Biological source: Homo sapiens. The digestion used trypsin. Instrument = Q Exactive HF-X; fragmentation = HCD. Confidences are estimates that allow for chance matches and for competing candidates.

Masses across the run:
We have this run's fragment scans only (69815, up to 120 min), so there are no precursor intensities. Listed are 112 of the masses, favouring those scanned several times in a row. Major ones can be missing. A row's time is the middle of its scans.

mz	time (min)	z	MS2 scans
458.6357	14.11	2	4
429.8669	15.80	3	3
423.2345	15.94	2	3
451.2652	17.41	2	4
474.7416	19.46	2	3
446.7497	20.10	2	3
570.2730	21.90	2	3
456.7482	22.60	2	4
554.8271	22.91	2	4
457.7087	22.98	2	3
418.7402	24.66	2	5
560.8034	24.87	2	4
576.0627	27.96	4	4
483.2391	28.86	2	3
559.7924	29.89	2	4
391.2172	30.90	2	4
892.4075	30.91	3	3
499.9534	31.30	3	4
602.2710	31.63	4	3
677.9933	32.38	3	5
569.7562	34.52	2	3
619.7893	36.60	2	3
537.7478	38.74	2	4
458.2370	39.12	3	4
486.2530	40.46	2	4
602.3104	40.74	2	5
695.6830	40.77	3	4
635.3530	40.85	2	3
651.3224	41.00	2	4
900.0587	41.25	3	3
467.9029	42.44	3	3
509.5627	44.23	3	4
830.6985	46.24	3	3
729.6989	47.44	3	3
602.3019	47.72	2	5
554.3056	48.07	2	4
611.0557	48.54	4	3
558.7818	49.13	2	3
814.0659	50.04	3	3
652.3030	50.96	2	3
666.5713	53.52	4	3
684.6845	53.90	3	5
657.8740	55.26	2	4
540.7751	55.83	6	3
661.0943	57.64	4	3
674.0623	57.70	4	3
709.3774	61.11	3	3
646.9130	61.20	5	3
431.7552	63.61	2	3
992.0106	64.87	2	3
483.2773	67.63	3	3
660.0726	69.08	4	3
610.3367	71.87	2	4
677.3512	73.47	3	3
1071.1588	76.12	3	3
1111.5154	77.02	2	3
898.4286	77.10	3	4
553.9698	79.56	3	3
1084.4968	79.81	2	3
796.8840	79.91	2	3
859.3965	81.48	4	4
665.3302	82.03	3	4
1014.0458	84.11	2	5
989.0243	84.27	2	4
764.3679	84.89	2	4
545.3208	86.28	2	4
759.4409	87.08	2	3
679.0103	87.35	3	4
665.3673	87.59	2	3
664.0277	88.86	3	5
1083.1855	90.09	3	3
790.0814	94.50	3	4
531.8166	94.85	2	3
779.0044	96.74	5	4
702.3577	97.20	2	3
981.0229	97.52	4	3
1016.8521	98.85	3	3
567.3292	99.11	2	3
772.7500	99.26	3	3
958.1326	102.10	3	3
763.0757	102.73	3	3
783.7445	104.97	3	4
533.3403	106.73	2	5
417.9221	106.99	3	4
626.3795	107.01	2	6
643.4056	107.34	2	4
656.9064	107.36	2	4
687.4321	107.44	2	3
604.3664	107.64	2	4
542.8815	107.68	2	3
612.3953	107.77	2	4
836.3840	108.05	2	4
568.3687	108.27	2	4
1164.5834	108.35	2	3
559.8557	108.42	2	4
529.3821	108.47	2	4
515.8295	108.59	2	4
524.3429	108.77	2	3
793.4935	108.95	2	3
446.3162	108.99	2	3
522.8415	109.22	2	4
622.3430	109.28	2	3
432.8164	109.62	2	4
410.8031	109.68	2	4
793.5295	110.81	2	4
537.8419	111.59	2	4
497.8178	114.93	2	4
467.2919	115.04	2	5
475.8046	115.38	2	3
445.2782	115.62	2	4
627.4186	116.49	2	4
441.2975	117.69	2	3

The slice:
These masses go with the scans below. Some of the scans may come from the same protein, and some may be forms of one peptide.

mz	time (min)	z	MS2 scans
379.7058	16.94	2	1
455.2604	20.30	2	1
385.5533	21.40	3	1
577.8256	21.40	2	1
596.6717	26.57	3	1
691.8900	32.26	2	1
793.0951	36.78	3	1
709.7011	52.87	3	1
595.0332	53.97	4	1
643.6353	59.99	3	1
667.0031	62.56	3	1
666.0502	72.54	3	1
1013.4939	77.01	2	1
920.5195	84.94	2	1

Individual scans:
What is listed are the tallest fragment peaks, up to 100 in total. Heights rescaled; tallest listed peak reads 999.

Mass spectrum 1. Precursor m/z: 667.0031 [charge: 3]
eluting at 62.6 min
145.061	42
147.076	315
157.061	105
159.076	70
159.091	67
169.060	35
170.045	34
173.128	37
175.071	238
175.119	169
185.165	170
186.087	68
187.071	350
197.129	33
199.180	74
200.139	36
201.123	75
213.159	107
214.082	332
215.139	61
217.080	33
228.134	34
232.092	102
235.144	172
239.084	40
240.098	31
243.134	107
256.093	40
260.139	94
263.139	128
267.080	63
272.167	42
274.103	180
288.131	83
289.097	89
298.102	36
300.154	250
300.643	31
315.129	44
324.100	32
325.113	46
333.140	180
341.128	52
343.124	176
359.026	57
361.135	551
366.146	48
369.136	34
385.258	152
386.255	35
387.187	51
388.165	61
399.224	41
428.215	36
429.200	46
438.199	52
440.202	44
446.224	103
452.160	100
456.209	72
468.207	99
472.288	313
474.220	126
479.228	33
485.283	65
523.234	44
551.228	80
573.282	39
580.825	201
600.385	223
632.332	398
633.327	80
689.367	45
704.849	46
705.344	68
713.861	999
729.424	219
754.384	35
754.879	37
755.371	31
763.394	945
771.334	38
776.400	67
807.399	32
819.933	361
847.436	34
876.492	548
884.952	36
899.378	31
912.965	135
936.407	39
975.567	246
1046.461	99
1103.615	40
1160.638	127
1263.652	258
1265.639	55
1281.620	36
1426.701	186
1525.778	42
First choice: SSGEIVYCGQVFEKSPLR
Reliability: very strong, 99%
Runners-up: none found
Protein: Large ribosomal subunit protein eL20 (RPL18A, Q02543)
Labelled peaks: 145.061 is internal SG, 147.076 is a2+, 157.061 is b2-H2O+, 159.076 is internal GE-CO, 169.060 is internal GE-H2O, 175.071 is b2+, 175.119 is y1+, 185.165 is internal IV-CO, 186.087 is internal GQ, 187.071 is internal GE, 213.159 is internal IV, 214.082 is b3-H2O+, 215.139 is internal EI-CO, 228.134 is y4-NH3++, 232.092 is b3+, 235.144 is internal VY-CO, 239.084 is internal YC-CO, 243.134 is internal EI, 256.093 is internal SGE-H2O, 263.139 is internal VY, 267.080 is internal YC, 274.103 is internal SGE, 289.097 is internal CGQ, 300.154 is internal GEI, 324.100 is internal YCG, 333.140 is a4+, 343.124 is b4-H2O+, 361.135 is b4+, 366.146 is internal VYC, 385.258 is y3+, 387.187 is internal SGEI, 388.165 is internal CGQV, 399.224 is internal GEIV, 446.224 is a5+, 452.160 is internal YCGQ, 456.209 is b5-H2O+, 472.288 is y4+, 474.220 is b5+, 573.282 is b6+, 580.825 is y10++, 600.385 is y5+, 632.332 is y11++, 704.849 is y12-H2O++, 705.344 is y12-NH3++, 713.861 is y12++, 729.424 is y6+, 754.384 is y13-H2O++, 754.879 is y13-NH3++, 763.394 is y13++, 819.933 is y14++, 876.492 is y7+, 912.965 is y16++, 975.567 is y8+, 1103.615 is y9+, 1160.638 is y10+, 1263.652 is y11+, 1426.701 is y12+, 1525.778 is y13+

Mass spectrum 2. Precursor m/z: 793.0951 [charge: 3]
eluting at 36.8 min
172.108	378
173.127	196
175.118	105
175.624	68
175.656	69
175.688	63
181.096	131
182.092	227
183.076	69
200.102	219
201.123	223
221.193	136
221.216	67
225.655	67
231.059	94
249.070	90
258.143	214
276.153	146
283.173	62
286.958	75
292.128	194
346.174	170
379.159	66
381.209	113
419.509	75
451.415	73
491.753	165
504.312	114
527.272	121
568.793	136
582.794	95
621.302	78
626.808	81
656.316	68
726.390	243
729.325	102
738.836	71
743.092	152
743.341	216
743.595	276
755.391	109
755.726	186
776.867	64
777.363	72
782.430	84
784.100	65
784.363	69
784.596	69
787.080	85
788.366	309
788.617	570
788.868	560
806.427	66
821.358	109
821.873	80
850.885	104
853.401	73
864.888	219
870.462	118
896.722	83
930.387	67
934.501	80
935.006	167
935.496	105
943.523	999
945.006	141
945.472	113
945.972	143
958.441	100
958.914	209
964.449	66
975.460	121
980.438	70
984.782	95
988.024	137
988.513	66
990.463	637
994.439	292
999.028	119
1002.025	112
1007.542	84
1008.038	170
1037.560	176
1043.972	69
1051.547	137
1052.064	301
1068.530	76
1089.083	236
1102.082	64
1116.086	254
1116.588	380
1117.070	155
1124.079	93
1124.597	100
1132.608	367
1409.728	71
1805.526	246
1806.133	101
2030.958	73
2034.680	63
First choice: ISYQPENIRPNRHVANIVEK
Reliability: strong, 90%
Runners-up: none found
Protein: Tripartite motif-containing protein 5 (TRIM5, Q9C035)
Labelled peaks: 173.127 is a2+, 201.123 is b2+, 258.143 is y2-H2O+, 276.153 is y2+, 346.174 is b3-H2O+, 379.159 is internal SYQ, 726.390 is y18+++, 787.080 is parent-H2O+++, 934.501 is y16-H2O++, 935.006 is y16-NH3++, 943.523 is y16++, 945.472 is b8+, 999.028 is y17-NH3++, 1002.025 is b17++, 1007.542 is y17++, 1008.038 is y17++ isotope, 1051.547 is b18++, 1089.083 is y18++, 1116.086 is b19++, 1116.588 is b19++ isotope, 1124.079 is y19-NH3++, 1132.608 is y19++

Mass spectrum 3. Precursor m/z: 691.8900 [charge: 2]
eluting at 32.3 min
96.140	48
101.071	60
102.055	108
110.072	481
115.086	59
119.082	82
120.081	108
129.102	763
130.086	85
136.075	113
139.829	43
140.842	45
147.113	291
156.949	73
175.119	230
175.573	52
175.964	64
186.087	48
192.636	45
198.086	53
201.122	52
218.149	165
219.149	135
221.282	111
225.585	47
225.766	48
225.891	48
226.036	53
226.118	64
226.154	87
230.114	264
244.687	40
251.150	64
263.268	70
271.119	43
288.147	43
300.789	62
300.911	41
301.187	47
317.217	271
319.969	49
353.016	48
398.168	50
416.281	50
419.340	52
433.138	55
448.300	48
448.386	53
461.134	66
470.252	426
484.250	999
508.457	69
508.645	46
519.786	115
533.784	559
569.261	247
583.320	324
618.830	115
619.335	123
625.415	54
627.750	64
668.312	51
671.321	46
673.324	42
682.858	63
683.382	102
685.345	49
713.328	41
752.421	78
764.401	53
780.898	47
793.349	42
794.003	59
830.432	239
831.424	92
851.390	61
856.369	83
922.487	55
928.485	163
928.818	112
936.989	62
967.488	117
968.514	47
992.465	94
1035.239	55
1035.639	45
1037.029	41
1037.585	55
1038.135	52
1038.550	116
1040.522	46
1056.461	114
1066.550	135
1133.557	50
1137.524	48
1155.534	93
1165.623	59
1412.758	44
First choice: MRIFAPNHVVAK
Reliability: very strong, 99%
Runners-up: none found
Protein: Large ribosomal subunit protein eL20 (RPL18A, Q02543)
Labelled peaks: 110.072 is imm(H), 120.081 is imm(F), 129.102 is y1-H2O+, 130.086 is y1-NH3+, 147.113 is y1+, 201.122 is y2-NH3+, 218.149 is y2+, 271.119 is b2-NH3+, 288.147 is b2+, 317.217 is y3+, 416.281 is y4+, 484.250 is b8++, 533.784 is b9++, 583.320 is b10++, 618.830 is b11++, 619.335 is b5+, 683.382 is parent-NH3++, 830.432 is b7+, 967.488 is b8+, 1066.550 is b9+, 1165.623 is b10+

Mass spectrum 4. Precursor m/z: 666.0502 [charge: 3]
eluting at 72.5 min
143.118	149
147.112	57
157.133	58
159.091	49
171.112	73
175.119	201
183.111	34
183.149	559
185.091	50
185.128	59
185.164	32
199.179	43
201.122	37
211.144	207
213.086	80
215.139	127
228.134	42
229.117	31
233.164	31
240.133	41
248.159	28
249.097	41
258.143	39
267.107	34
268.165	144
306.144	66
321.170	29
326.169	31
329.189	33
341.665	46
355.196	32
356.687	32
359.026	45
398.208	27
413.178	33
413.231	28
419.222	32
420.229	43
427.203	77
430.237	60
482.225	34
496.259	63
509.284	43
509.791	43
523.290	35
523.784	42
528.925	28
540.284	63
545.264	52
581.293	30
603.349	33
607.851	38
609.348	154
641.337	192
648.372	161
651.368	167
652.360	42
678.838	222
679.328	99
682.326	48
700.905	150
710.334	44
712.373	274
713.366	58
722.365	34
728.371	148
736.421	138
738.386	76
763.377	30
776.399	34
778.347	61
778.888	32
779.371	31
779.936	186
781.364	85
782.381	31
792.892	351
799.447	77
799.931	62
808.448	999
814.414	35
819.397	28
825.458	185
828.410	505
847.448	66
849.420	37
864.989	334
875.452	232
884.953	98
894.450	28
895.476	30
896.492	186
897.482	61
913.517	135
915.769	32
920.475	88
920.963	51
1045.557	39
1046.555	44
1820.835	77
First choice: GLPLGSAVSSPVLFSPVGRR
Reliability: strong, 90%
Runners-up: none found
Protein: Nuclear pore complex protein Nup133 (NUP133, Q8WUM0)
Labelled peaks: 143.118 is a2+, 171.112 is b2+, 175.119 is y1+, 240.133 is internal LGS-H2O, 258.143 is internal LGS, 268.165 is b3+, 355.196 is internal PLGS, 607.851 is y11++, 609.348 is y18+++, 651.368 is y12++, 700.905 is y13++, 736.421 is y14++, 779.936 is y15++, 799.447 is y16-H2O++, 799.931 is y16-NH3++, 808.448 is y16++, 864.989 is y17++, 913.517 is y18++

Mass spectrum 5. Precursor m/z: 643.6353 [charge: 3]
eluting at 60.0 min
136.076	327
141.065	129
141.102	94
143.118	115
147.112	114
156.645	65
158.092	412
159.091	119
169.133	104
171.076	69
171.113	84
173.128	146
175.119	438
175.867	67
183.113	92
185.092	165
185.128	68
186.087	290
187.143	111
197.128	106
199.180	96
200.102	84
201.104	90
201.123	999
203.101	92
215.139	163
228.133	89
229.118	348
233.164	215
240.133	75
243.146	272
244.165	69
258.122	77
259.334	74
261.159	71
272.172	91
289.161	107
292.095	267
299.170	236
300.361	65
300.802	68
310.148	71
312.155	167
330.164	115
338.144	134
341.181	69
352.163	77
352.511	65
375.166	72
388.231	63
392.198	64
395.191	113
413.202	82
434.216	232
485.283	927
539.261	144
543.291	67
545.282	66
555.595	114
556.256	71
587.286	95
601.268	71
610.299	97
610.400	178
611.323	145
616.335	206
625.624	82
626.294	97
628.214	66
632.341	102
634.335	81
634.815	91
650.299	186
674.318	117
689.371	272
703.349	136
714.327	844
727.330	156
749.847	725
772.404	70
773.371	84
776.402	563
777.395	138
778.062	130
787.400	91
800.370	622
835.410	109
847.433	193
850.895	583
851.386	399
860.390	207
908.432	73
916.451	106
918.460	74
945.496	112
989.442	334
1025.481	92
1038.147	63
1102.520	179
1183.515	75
First choice: DLTTAGAVTQCYRDMGAR
Reliability: strong, 90%
Runners-up: none found
Protein: Large ribosomal subunit protein eL20 (RPL18A, Q02543)
Labelled peaks: 136.076 is imm(Y), 158.092 is y1-NH3+, 175.119 is y1+, 200.102 is internal AGA, 201.123 is a2+, 228.133 is internal GAV, 229.118 is b2+, 312.155 is b3-H2O+, 330.164 is b3+, 413.202 is b4-H2O+, 434.216 is y4+, 650.299 is y11++, 714.327 is y13++, 749.847 is y14++, 800.370 is y15++, 850.895 is y16++, 851.386 is y7-NH3+
Looks chimeric with: NALESYAFNMK (2+, m/z 644.30): 147.112 is y1+, 186.087 is b2+, 299.170 is b3+, 392.198 is y3+, 539.261 is y4+, 610.299 is y5+, 860.390 is y7+, 989.442 is y8+, 1102.520 is y9+

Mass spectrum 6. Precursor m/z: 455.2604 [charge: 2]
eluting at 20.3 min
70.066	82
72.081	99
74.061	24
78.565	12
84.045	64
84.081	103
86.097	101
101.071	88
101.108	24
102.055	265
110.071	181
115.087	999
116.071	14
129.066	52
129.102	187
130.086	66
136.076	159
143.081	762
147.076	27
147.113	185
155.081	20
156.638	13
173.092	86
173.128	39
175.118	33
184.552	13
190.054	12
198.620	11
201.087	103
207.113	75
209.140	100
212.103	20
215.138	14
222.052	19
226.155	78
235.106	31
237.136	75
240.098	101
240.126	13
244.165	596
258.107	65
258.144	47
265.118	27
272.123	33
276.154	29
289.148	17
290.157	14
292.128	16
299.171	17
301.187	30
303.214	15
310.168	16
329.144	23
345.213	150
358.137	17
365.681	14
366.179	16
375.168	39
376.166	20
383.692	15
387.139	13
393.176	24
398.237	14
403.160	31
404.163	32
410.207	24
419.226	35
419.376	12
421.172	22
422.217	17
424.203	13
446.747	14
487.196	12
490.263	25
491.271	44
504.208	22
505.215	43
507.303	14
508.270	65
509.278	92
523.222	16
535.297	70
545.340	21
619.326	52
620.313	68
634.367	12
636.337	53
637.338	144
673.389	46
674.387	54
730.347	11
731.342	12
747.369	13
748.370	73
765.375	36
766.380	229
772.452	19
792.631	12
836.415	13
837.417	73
First choice: HVANIVEK
Reliability: very strong, 99%
Runners-up: none found
Protein: Tripartite motif-containing protein 5 (TRIM5, Q9C035)
Labelled peaks: 72.081 is imm(V), 84.045 is imm(E-H2O), 84.081 is imm(K-NH3), 86.097 is imm(L/I), 101.108 is imm(K), 102.055 is imm(E), 110.071 is imm(H), 129.102 is y1-H2O+, 130.086 is y1-NH3+, 147.113 is y1+, 209.140 is a2+, 237.136 is b2+, 258.144 is y2-H2O+, 276.154 is y2+, 290.157 is b3-H2O+, 422.217 is b4+, 446.747 is parent-NH3++, 507.303 is a5+, 535.297 is b5+, 634.367 is b6+, 673.389 is y6+, 772.452 is y7+
Looks chimeric with: AAEQYTPK (2+, m/z 454.23): 143.081 is b2+, 244.165 is y2+, 272.123 is b3+, 345.213 is y3+, 636.337 is y5+, 765.375 is y6+, 836.415 is y7+

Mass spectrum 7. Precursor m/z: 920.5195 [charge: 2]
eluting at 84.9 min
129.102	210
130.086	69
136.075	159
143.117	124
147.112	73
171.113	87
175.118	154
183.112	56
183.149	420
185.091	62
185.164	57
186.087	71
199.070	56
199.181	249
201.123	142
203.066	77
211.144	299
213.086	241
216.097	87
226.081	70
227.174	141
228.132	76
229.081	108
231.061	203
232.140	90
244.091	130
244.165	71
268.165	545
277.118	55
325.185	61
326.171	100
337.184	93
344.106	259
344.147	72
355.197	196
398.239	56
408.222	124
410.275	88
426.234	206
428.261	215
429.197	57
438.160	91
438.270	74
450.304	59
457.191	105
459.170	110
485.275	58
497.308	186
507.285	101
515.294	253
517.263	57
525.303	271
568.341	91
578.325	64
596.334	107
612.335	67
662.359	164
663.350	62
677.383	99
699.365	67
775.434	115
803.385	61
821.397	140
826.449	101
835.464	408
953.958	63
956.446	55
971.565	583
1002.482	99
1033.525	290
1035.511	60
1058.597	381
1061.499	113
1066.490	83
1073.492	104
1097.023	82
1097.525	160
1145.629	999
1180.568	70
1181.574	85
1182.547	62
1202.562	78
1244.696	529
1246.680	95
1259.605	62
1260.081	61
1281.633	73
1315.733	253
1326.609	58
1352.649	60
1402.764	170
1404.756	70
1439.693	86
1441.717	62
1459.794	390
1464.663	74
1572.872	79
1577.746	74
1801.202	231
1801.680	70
Against scan 4, the neutral mass is about 156.10 Da lighter. The peaks in common include that scan's b2+, b3+ and y1+. Shifted by that mass, divided by the ion's charge: that scan's y18++ to 835.464 (y17++ here).
First choice: GLPLGSAVSSPVLFSPVGR
Reliability: very strong, 99%
Runners-up: none found
Protein: Nuclear pore complex protein Nup133 (NUP133, Q8WUM0)
Labelled peaks: 143.117 is a2+, 171.113 is b2+, 175.118 is y1+, 183.149 is internal LP-CO, 185.091 is internal SP, 211.144 is internal LP, 216.097 is internal GSA, 232.140 is y2+, 268.165 is b3+, 355.197 is internal PLGS, 410.275 is a5+, 426.234 is internal PLGSA, 428.261 is y4+, 438.270 is b5+, 497.308 is a6+, 515.294 is y5+, 525.303 is b6+, 568.341 is a7+, 578.325 is b7-H2O+, 596.334 is b7+, 662.359 is y6+, 835.464 is y17++, 971.565 is y9+, 1058.597 is y10+, 1145.629 is y11+, 1244.696 is y12+, 1315.733 is y13+, 1402.764 is y14+, 1459.794 is y15+, 1572.872 is y16+

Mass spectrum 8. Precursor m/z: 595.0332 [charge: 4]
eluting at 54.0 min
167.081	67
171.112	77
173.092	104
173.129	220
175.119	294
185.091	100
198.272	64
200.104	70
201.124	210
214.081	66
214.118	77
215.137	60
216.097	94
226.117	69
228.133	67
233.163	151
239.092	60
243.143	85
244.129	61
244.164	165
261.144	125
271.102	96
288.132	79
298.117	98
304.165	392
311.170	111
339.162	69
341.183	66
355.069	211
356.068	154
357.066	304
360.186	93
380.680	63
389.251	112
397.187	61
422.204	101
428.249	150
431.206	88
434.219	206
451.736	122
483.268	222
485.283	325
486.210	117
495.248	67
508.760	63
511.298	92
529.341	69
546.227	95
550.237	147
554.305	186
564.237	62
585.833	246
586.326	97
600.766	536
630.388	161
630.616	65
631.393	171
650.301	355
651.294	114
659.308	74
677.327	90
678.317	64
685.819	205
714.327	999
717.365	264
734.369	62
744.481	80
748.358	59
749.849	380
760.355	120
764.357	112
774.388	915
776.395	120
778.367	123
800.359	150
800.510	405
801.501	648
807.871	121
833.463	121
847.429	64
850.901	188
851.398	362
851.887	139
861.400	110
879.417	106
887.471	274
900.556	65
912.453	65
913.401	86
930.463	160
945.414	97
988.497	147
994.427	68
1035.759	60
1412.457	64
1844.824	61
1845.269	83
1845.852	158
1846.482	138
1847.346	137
Relative to scan 5, this peptide measures about 448.22 Da heavier. The peaks in common include that scan's y1+, y4+, y11++, y13++, y14++, y15++ and y16++. Moved by the same mass: scan 5's b2+ to 677.327 (b5+ here), b3+ to 778.367 (b6+ here).
First choice: EYRDLTTAGAVTQCYRDMGAR
Reliability: very strong, 99%
Runners-up: none found
Protein: Large ribosomal subunit protein eL20 (RPL18A, Q02543)
Labelled peaks: 175.119 is y1+, 200.104 is internal AGA, 228.133 is internal GAV, 339.162 is b5++, 380.680 is b6-H2O++, 431.206 is b3-H2O+, 434.219 is y4+, 486.210 is y8++, 546.227 is b4-H2O+, 550.237 is y9++, 564.237 is b4+, 600.766 is y10++, 650.301 is y11++, 659.308 is b5-H2O+, 677.327 is b5+, 685.819 is y12++, 714.327 is y13++, 749.849 is y14++, 760.355 is b6-H2O+, 778.367 is b6+, 800.359 is y15++, 850.901 is y16++, 851.398 is y7-NH3+, 861.400 is b7-H2O+, 879.417 is b7+
Looks chimeric with: VGFIGYAPNPR (2+, m/z 595.82): 304.165 is b3+, 483.268 is y4+, 554.305 is y5+, 717.365 is y6+, 774.388 is y7+, 887.471 is y8+

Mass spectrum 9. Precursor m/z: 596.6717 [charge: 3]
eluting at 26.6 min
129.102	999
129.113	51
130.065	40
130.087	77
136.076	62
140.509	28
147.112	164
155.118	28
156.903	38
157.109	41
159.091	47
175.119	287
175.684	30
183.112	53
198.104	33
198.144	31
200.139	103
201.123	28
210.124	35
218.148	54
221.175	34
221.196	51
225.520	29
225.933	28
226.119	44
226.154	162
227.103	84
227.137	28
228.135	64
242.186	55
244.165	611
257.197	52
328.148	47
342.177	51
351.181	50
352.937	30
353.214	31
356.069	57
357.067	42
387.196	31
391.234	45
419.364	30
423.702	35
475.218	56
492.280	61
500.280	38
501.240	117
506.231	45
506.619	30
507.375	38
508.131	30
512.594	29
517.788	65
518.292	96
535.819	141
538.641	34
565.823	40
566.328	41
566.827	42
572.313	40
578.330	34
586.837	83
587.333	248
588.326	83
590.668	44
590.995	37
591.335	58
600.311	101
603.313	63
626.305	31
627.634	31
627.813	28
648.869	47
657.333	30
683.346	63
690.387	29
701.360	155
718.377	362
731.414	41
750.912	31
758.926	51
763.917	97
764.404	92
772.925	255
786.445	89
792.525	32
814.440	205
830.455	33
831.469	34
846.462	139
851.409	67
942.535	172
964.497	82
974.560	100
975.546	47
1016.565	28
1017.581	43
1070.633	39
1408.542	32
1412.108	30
First choice: RTENVTLKKPETFPK
Reliability: very strong, 99%
Runners-up: none found
Protein: Tripartite motif-containing protein 5 (TRIM5, Q9C035)
Labelled peaks: 129.102 is y1-H2O+, 129.113 is a1+, 130.087 is y1-NH3+, 147.112 is y1+, 183.112 is internal VT-H2O, 201.123 is internal VT, 226.154 is y2-H2O+, 227.103 is internal PE, 227.137 is y2-NH3+, 242.186 is internal LK, 244.165 is y2+, 257.197 is internal KK, 328.148 is internal PET, 342.177 is b6-H2O++, 351.181 is b6++, 387.196 is b3+, 391.234 is y3+, 475.218 is internal PETF, 492.280 is y4+, 501.240 is b4+, 535.819 is b9++, 572.313 is a5+, 590.668 is parent-H2O+++, 590.995 is parent-NH3+++, 600.311 is b5+, 603.313 is y5-H2O+, 648.869 is b11++, 683.346 is b6-H2O+, 690.387 is b12-H2O++, 701.360 is b6+, 718.377 is y6+, 763.917 is b13-H2O++, 764.404 is b13-NH3++, 772.925 is b13++, 786.445 is a7+, 814.440 is b7+, 846.462 is y7+, 942.535 is b8+, 974.560 is y8+, 1070.633 is b9+

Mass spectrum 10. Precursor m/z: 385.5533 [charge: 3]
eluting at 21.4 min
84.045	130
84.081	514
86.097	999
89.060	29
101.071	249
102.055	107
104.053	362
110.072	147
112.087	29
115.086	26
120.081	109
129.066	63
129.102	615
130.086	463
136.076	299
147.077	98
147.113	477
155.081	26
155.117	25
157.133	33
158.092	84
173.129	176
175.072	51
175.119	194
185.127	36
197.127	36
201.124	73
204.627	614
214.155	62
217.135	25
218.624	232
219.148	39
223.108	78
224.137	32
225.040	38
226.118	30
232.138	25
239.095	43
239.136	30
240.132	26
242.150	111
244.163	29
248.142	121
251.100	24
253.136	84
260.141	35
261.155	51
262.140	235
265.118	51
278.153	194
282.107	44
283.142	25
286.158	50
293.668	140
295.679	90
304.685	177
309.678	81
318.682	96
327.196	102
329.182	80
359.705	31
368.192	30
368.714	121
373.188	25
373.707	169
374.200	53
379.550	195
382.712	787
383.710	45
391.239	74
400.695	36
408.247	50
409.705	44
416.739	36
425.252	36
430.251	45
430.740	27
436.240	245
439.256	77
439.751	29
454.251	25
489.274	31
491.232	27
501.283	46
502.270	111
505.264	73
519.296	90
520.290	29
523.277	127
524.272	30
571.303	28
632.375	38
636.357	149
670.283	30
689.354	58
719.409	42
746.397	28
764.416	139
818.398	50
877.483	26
First choice: ARAHSIQIMK
Reliability: very strong, 99%
Runners-up: none found
Protein: Large ribosomal subunit protein eL20 (RPL18A, Q02543)
Labelled peaks: 84.045 is imm(Q-NH3), 84.081 is imm(K-NH3), 86.097 is imm(L/I), 101.071 is imm(Q), 104.053 is imm(M), 110.072 is imm(H), 112.087 is imm(R-NH3), 129.102 is y1-H2O+, 130.086 is y1-NH3+, 147.113 is y1+, 173.129 is internal SI-CO, 201.124 is internal SI, 214.155 is internal IQ-CO, 218.624 is b4++, 242.150 is internal IQ, 253.136 is b5-H2O++, 260.141 is y2-H2O+, 262.140 is b5++, 278.153 is y2+, 309.678 is b6-H2O++, 318.682 is b6++, 329.182 is internal SIQ, 373.188 is internal QIM, 373.707 is b7-H2O++, 374.200 is b7-NH3++, 379.550 is parent-H2O+++, 382.712 is b7++, 391.239 is y3+, 408.247 is a4+, 430.251 is b8-H2O++, 430.740 is b8-NH3++, 436.240 is b4+, 439.256 is b8++, 501.283 is y4-H2O+, 502.270 is y4-NH3+, 505.264 is b5-H2O+, 519.296 is y4+, 523.277 is b5+, 632.375 is y5+, 636.357 is b6+, 719.409 is y6+, 746.397 is b7-H2O+, 764.416 is b7+

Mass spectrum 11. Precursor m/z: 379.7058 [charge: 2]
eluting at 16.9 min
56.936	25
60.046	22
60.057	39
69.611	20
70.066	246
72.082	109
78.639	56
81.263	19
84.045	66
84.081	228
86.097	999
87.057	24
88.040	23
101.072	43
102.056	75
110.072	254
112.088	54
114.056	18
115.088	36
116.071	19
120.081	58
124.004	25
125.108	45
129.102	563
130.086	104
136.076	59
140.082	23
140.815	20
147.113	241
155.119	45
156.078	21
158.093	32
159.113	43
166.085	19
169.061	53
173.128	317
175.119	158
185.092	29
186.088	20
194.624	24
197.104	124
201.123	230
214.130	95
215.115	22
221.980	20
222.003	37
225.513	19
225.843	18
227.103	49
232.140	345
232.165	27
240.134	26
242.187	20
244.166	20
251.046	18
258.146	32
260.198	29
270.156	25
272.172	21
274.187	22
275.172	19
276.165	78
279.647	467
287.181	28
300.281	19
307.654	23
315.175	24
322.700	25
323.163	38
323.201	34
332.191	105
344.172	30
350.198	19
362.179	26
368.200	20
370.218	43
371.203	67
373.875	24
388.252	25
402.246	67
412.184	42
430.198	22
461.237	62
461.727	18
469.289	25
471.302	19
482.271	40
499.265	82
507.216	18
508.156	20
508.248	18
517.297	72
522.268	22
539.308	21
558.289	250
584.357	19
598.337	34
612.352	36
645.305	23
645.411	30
First choice: LSPEGQK
Reliability: very strong, 99%
Runners-up: none found
Protein: Tripartite motif-containing protein 5 (TRIM5, Q9C035)
Labelled peaks: 60.046 is imm(S), 70.066 is imm(P), 84.045 is imm(E-H2O), 84.081 is imm(K-NH3), 86.097 is imm(L/I), 101.072 is imm(Q), 102.056 is imm(E), 129.102 is y1-H2O+, 130.086 is y1-NH3+, 147.113 is y1+, 158.093 is internal GQ-CO, 173.128 is a2+, 185.092 is internal SP, 186.088 is internal GQ, 201.123 is b2+, 227.103 is internal PE, 258.146 is y2-NH3+, 275.172 is y2+, 279.647 is y5++, 323.163 is y6++, 332.191 is y3+, 412.184 is internal PEGQ, 461.237 is y4+, 558.289 is y5+

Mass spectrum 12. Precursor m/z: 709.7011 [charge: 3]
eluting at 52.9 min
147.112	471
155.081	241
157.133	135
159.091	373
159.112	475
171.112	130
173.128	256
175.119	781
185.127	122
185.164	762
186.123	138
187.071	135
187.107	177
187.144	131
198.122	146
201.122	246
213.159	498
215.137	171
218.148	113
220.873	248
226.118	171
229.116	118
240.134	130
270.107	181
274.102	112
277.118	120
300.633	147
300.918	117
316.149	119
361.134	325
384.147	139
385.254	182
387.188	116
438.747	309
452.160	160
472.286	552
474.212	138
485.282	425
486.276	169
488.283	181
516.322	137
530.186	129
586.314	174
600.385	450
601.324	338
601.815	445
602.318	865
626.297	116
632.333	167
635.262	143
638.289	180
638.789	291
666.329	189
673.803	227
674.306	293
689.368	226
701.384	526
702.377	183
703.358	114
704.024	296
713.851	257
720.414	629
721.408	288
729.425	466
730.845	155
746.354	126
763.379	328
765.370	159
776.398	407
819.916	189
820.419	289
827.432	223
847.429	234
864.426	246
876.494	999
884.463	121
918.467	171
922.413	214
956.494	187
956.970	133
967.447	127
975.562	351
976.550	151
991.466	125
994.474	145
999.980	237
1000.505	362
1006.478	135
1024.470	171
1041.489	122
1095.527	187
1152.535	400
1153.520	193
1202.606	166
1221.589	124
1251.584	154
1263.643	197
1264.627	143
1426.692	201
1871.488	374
Against scan 1, this peptide measures about 128.09 Da heavier. Shared peaks include scan 1's y5+, y6+, y7+, y8+, y11+, y11++, y12+ and y12++. Moved by the same mass: scan 1's b5+ to 602.318 (b6+ here), b6+ to 701.384 (b7+ here).
First choice: KSSGEIVYCGQVFEKSPLR
Reliability: very strong, 99%
Runners-up: none found
Protein: Large ribosomal subunit protein eL20 (RPL18A, Q02543)
Labelled peaks: 175.119 is y1+, 198.122 is b2-H2O+, 274.102 is internal SGE, 361.134 is internal SSGE, 385.254 is y3+, 387.188 is internal SGEI, 438.747 is y7++, 452.160 is internal YCGQ, 472.286 is y4+, 488.283 is y8++, 600.385 is y5+, 602.318 is b6+, 626.297 is b12++, 632.333 is y11++, 701.384 is b7+, 704.024 is parent-NH3+++, 713.851 is y12++, 729.425 is y6+, 847.429 is b8-NH3+, 876.494 is y7+, 884.463 is y15++, 956.494 is y17++, 967.447 is b9+, 975.562 is y8+, 1006.478 is b10-H2O+, 1024.470 is b10+, 1152.535 is b11+, 1251.584 is b12+, 1263.643 is y11+, 1426.692 is y12+

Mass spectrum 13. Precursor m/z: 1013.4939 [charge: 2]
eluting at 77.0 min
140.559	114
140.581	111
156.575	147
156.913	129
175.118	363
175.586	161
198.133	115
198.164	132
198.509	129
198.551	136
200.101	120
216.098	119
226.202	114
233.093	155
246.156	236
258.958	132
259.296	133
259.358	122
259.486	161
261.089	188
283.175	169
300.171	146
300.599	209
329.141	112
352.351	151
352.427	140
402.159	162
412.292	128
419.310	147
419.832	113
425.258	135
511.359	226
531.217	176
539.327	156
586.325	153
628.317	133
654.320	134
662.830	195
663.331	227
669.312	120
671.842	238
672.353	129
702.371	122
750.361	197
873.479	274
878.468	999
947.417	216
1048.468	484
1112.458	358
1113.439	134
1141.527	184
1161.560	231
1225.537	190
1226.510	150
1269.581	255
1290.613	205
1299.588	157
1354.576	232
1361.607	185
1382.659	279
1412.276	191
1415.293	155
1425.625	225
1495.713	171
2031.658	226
First choice: MEAQALLQDYISTQSAKE
Reliability: strong, 90%
Runners-up: none found
Protein: Alanyl-tRNA editing protein Aarsd1 (AARSD1, Q9BTE6)
Labelled peaks: 233.093 is a2+, 261.089 is b2+, 531.217 is b5+, 663.331 is y6+, 750.361 is y7+, 1141.527 is y10+, 1269.581 is y11+, 1382.659 is y12+

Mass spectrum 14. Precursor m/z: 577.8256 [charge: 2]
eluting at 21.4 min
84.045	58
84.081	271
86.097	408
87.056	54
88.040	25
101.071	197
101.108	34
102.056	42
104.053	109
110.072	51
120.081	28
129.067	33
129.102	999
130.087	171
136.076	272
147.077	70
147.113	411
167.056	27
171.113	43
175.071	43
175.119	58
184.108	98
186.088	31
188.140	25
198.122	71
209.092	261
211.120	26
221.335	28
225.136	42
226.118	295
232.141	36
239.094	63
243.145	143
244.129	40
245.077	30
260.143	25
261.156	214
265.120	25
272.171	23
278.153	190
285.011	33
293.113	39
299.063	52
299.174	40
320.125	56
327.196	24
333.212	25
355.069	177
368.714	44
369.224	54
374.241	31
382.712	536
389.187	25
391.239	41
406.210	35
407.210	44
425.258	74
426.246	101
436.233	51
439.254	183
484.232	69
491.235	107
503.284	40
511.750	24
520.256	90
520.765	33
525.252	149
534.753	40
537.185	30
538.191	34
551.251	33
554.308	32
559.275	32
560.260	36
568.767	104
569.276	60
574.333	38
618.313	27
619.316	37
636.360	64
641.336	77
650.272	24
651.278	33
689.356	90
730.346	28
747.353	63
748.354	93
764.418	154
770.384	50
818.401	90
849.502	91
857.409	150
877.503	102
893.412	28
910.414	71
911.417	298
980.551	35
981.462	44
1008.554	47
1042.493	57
The same neutral mass as scan 10, in a different charge state and at about the same time. Recurring here: that scan's b6+, b7+, b7++, b8++, y1+, y2+ and y3+.
First choice: ARAHSIQIMK
Reliability: very strong, 99%
Runners-up: none found
Protein: Large ribosomal subunit protein eL20 (RPL18A, Q02543)
Labelled peaks: 84.045 is imm(Q-NH3), 84.081 is imm(K-NH3), 86.097 is imm(L/I), 101.071 is imm(Q), 101.108 is imm(K), 104.053 is imm(M), 110.072 is imm(H), 129.102 is y1-H2O+, 130.087 is y1-NH3+, 147.113 is y1+, 211.120 is b2-NH3+, 260.143 is y2-H2O+, 278.153 is y2+, 382.712 is b7++, 391.239 is y3+, 439.254 is b8++, 636.360 is b6+, 764.418 is b7+, 849.502 is a8+, 877.503 is b8+, 980.551 is a9+, 1008.554 is b9+
Looks chimeric with: NKYEDEINK (2+, m/z 576.78): 243.145 is b2+, 261.156 is y2+, 374.241 is y3+, 406.210 is b3+, 503.284 is y4+, 618.313 is y5+, 747.353 is y6+, 910.414 is y7+

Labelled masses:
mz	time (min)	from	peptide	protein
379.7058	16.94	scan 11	LSPEGQK	TRIM5
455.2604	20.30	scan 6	HVANIVEK	TRIM5
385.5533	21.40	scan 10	ARAHSIQIMK	RPL18A
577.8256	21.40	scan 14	ARAHSIQIMK	RPL18A
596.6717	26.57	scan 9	RTENVTLKKPETFPK	TRIM5
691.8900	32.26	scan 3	MRIFAPNHVVAK	RPL18A
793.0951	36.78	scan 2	ISYQPENIRPNRHVANIVEK	TRIM5
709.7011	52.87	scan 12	KSSGEIVYCGQVFEKSPLR	RPL18A
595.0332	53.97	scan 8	EYRDLTTAGAVTQCYRDMGAR	RPL18A
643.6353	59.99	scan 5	DLTTAGAVTQCYRDMGAR	RPL18A
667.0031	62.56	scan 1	SSGEIVYCGQVFEKSPLR	RPL18A
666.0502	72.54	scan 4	GLPLGSAVSSPVLFSPVGRR	NUP133
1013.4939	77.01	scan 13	MEAQALLQDYISTQSAKE	AARSD1
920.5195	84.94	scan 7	GLPLGSAVSSPVLFSPVGR	NUP133

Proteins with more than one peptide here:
- Scans 1, 3, 5, 8, 10, 12 and 14: 6 peptides of Large ribosomal subunit protein eL20 (RPL18A, Q02543). These scans cover residues 30-41, 56-74, 96-116 and 119-128 of its 176 residues.
- Scans 2, 6, 9 and 11: 4 peptides of Tripartite motif-containing protein 5 (TRIM5, Q9C035). These scans cover residues 60-79, 85-91 and 256-270 of its 493 residues.
- Scans 4 and 7: 2 peptides of Nuclear pore complex protein Nup133 (NUP133, Q8WUM0). These scans cover residues 36-55 of its 1156 residues.